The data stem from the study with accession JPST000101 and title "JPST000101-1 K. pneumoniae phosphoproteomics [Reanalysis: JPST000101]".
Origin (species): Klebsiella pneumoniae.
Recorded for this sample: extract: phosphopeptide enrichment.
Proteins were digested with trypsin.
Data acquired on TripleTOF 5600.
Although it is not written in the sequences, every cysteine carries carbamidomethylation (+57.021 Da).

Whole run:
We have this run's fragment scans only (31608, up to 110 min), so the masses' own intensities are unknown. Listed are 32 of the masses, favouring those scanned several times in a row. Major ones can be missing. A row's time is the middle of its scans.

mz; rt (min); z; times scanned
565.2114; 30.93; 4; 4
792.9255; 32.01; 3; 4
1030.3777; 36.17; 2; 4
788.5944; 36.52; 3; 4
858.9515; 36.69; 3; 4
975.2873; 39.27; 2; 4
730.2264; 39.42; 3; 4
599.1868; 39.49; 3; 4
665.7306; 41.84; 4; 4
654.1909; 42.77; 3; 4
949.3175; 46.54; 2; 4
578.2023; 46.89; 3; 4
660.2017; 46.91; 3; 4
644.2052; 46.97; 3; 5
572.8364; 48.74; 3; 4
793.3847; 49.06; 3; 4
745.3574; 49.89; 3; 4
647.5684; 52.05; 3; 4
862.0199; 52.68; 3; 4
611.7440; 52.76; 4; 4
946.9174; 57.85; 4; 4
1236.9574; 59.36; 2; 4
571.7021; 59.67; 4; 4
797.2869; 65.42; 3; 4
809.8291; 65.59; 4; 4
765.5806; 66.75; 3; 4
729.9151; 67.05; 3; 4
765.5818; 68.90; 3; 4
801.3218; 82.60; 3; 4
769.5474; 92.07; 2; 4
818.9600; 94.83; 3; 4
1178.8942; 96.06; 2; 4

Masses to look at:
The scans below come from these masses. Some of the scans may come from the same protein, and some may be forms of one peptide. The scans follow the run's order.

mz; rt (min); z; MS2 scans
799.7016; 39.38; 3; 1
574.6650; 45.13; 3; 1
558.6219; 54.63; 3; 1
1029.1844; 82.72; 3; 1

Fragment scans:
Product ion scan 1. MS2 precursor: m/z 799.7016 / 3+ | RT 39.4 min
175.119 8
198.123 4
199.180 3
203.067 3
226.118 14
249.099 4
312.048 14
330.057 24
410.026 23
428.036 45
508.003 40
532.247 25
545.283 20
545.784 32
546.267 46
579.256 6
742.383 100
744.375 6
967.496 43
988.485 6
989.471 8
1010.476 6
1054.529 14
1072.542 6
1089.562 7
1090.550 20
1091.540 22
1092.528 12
Interpreted peaks: 175.119: y_1; 532.247: y_6; 579.256: b_11++; 742.383: y_8; 967.496: y_10; 1010.476: b_10; 1054.529: y_11
Rank 1: ALM[Oxidation]VHVGGDNM[Oxidation]ADSPQPLGGGGER
Estimated probability: 90%

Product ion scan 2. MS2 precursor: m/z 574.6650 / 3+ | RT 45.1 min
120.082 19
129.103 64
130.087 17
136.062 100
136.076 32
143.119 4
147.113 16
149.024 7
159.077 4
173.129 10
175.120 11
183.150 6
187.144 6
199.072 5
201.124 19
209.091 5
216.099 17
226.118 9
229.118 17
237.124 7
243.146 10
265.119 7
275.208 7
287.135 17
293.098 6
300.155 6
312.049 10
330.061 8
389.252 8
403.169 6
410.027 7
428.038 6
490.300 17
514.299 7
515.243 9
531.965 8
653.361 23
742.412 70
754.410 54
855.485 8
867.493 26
Interpreted peaks: 129.103: y_1-H2O; 130.087: y_1-NH3; 136.076: immonium Y; 147.113: y_1; 201.124: internal LD-CO; 216.099: internal SQ; 229.118: internal LD; 237.124: internal TY-CO; 243.146: internal NK; 265.119: internal TY; 275.208: y_2; 287.135: internal SQA; 300.155: internal ALD; 389.252: y_3; 490.300: y_4; 514.299: b_5; 531.965: y_14+++; 653.361: y_5; 742.412: b_7; 754.410: y_6; 867.493: y_7
Rank 1: KVSQALDILTYTNKK
Estimated probability: 99%

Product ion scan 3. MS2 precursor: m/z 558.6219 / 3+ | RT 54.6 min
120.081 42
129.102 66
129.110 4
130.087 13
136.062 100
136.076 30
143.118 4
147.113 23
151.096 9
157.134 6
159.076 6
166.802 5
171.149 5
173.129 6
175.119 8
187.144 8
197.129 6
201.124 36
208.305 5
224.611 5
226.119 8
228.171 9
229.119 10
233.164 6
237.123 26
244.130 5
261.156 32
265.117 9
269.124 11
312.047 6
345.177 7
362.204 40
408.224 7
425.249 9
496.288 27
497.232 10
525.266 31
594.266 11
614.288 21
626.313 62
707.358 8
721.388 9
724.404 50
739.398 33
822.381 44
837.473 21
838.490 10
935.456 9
Interpreted peaks: 129.102: y_1-H2O; 130.087: y_1-NH3; 136.076: immonium Y; 147.113: y_1; 201.124: internal LD-CO; 228.171: b_2; 229.119: internal LD; 237.123: internal TY-CO; 244.130: y_2-NH3; 261.156: y_2; 265.117: internal TY; 345.177: y_3-NH3; 362.204: y_3; 425.249: b_4-H3PO4; 496.288: b_5-H3PO4; 525.266: y_4; 594.266: b_5; 626.313: y_5; 721.388: y_6-H2O; 724.404: b_7-H3PO4; 739.398: y_6; 822.381: b_7; 935.456: b_8
Rank 1: KVS[Phospho]QALDILTYTNK
Estimated probability: 99%

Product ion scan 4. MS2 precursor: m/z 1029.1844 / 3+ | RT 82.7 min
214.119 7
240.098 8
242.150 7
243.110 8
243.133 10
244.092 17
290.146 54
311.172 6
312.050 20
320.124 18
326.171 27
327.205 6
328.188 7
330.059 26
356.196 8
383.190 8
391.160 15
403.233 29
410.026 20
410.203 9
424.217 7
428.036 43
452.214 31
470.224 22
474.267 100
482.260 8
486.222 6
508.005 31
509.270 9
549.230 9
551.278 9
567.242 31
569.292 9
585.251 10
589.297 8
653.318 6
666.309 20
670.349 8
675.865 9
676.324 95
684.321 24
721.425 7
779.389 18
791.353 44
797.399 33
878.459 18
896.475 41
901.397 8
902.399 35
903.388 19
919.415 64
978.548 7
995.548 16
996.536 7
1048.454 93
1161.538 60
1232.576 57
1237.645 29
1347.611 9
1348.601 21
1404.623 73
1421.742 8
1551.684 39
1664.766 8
Interpreted peaks: 214.119: internal VN; 242.150: internal AGI; 243.110: internal NAG; 243.133: internal LE; 244.092: internal QD; 290.146: y_2; 320.124: internal FGD; 326.171: internal PLD; 328.188: internal LDV; 383.190: internal GPLD; 391.160: internal FGDA; 403.233: y_3; 452.214: b_5-H2O; 470.224: b_5; 474.267: y_4; 486.222: internal LEQD; 567.242: b_6-H2O; 585.251: b_6; 589.297: y_5; 666.309: b_7-H2O; 676.324: y_6; 684.321: b_7; 779.389: b_8-H2O; 791.353: y_7; 797.399: b_8; 878.459: b_9-H2O; 896.475: b_9; 901.397: y_8-H2O; 902.399: y_8-NH3; 919.415: y_8; 995.548: b_10; 1048.454: y_9; 1161.538: y_10; 1232.576: y_11; 1237.645: b_13; 1347.611: y_12; 1404.623: y_13; 1421.742: b_15; 1551.684: y_14; 1664.766: y_15
Rank 1: DSGPLDVLVVNAGIALFGDALEQDSDAIDR
Estimated probability: 99%

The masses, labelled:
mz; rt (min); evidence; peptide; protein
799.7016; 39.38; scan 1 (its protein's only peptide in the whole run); ALM[Oxidation]VHVGGDNM[Oxidation]ADSPQPLGGGGER; sodC (rests on one peptide)
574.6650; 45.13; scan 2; KVSQALDILTYTNKK; rplV
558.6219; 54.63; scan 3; KVS[Phospho]QALDILTYTNK; rplV
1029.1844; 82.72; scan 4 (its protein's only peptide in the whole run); DSGPLDVLVVNAGIALFGDALEQDSDAIDR; Oxidoreductase (A0A9Q6EZK4) (rests on one peptide)

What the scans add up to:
- Scans 2 and 3: 2 peptides of Large ribosomal subunit protein uL22 (rplV, A6TEW7). These scans cover residues 28-42 of its 110 residues.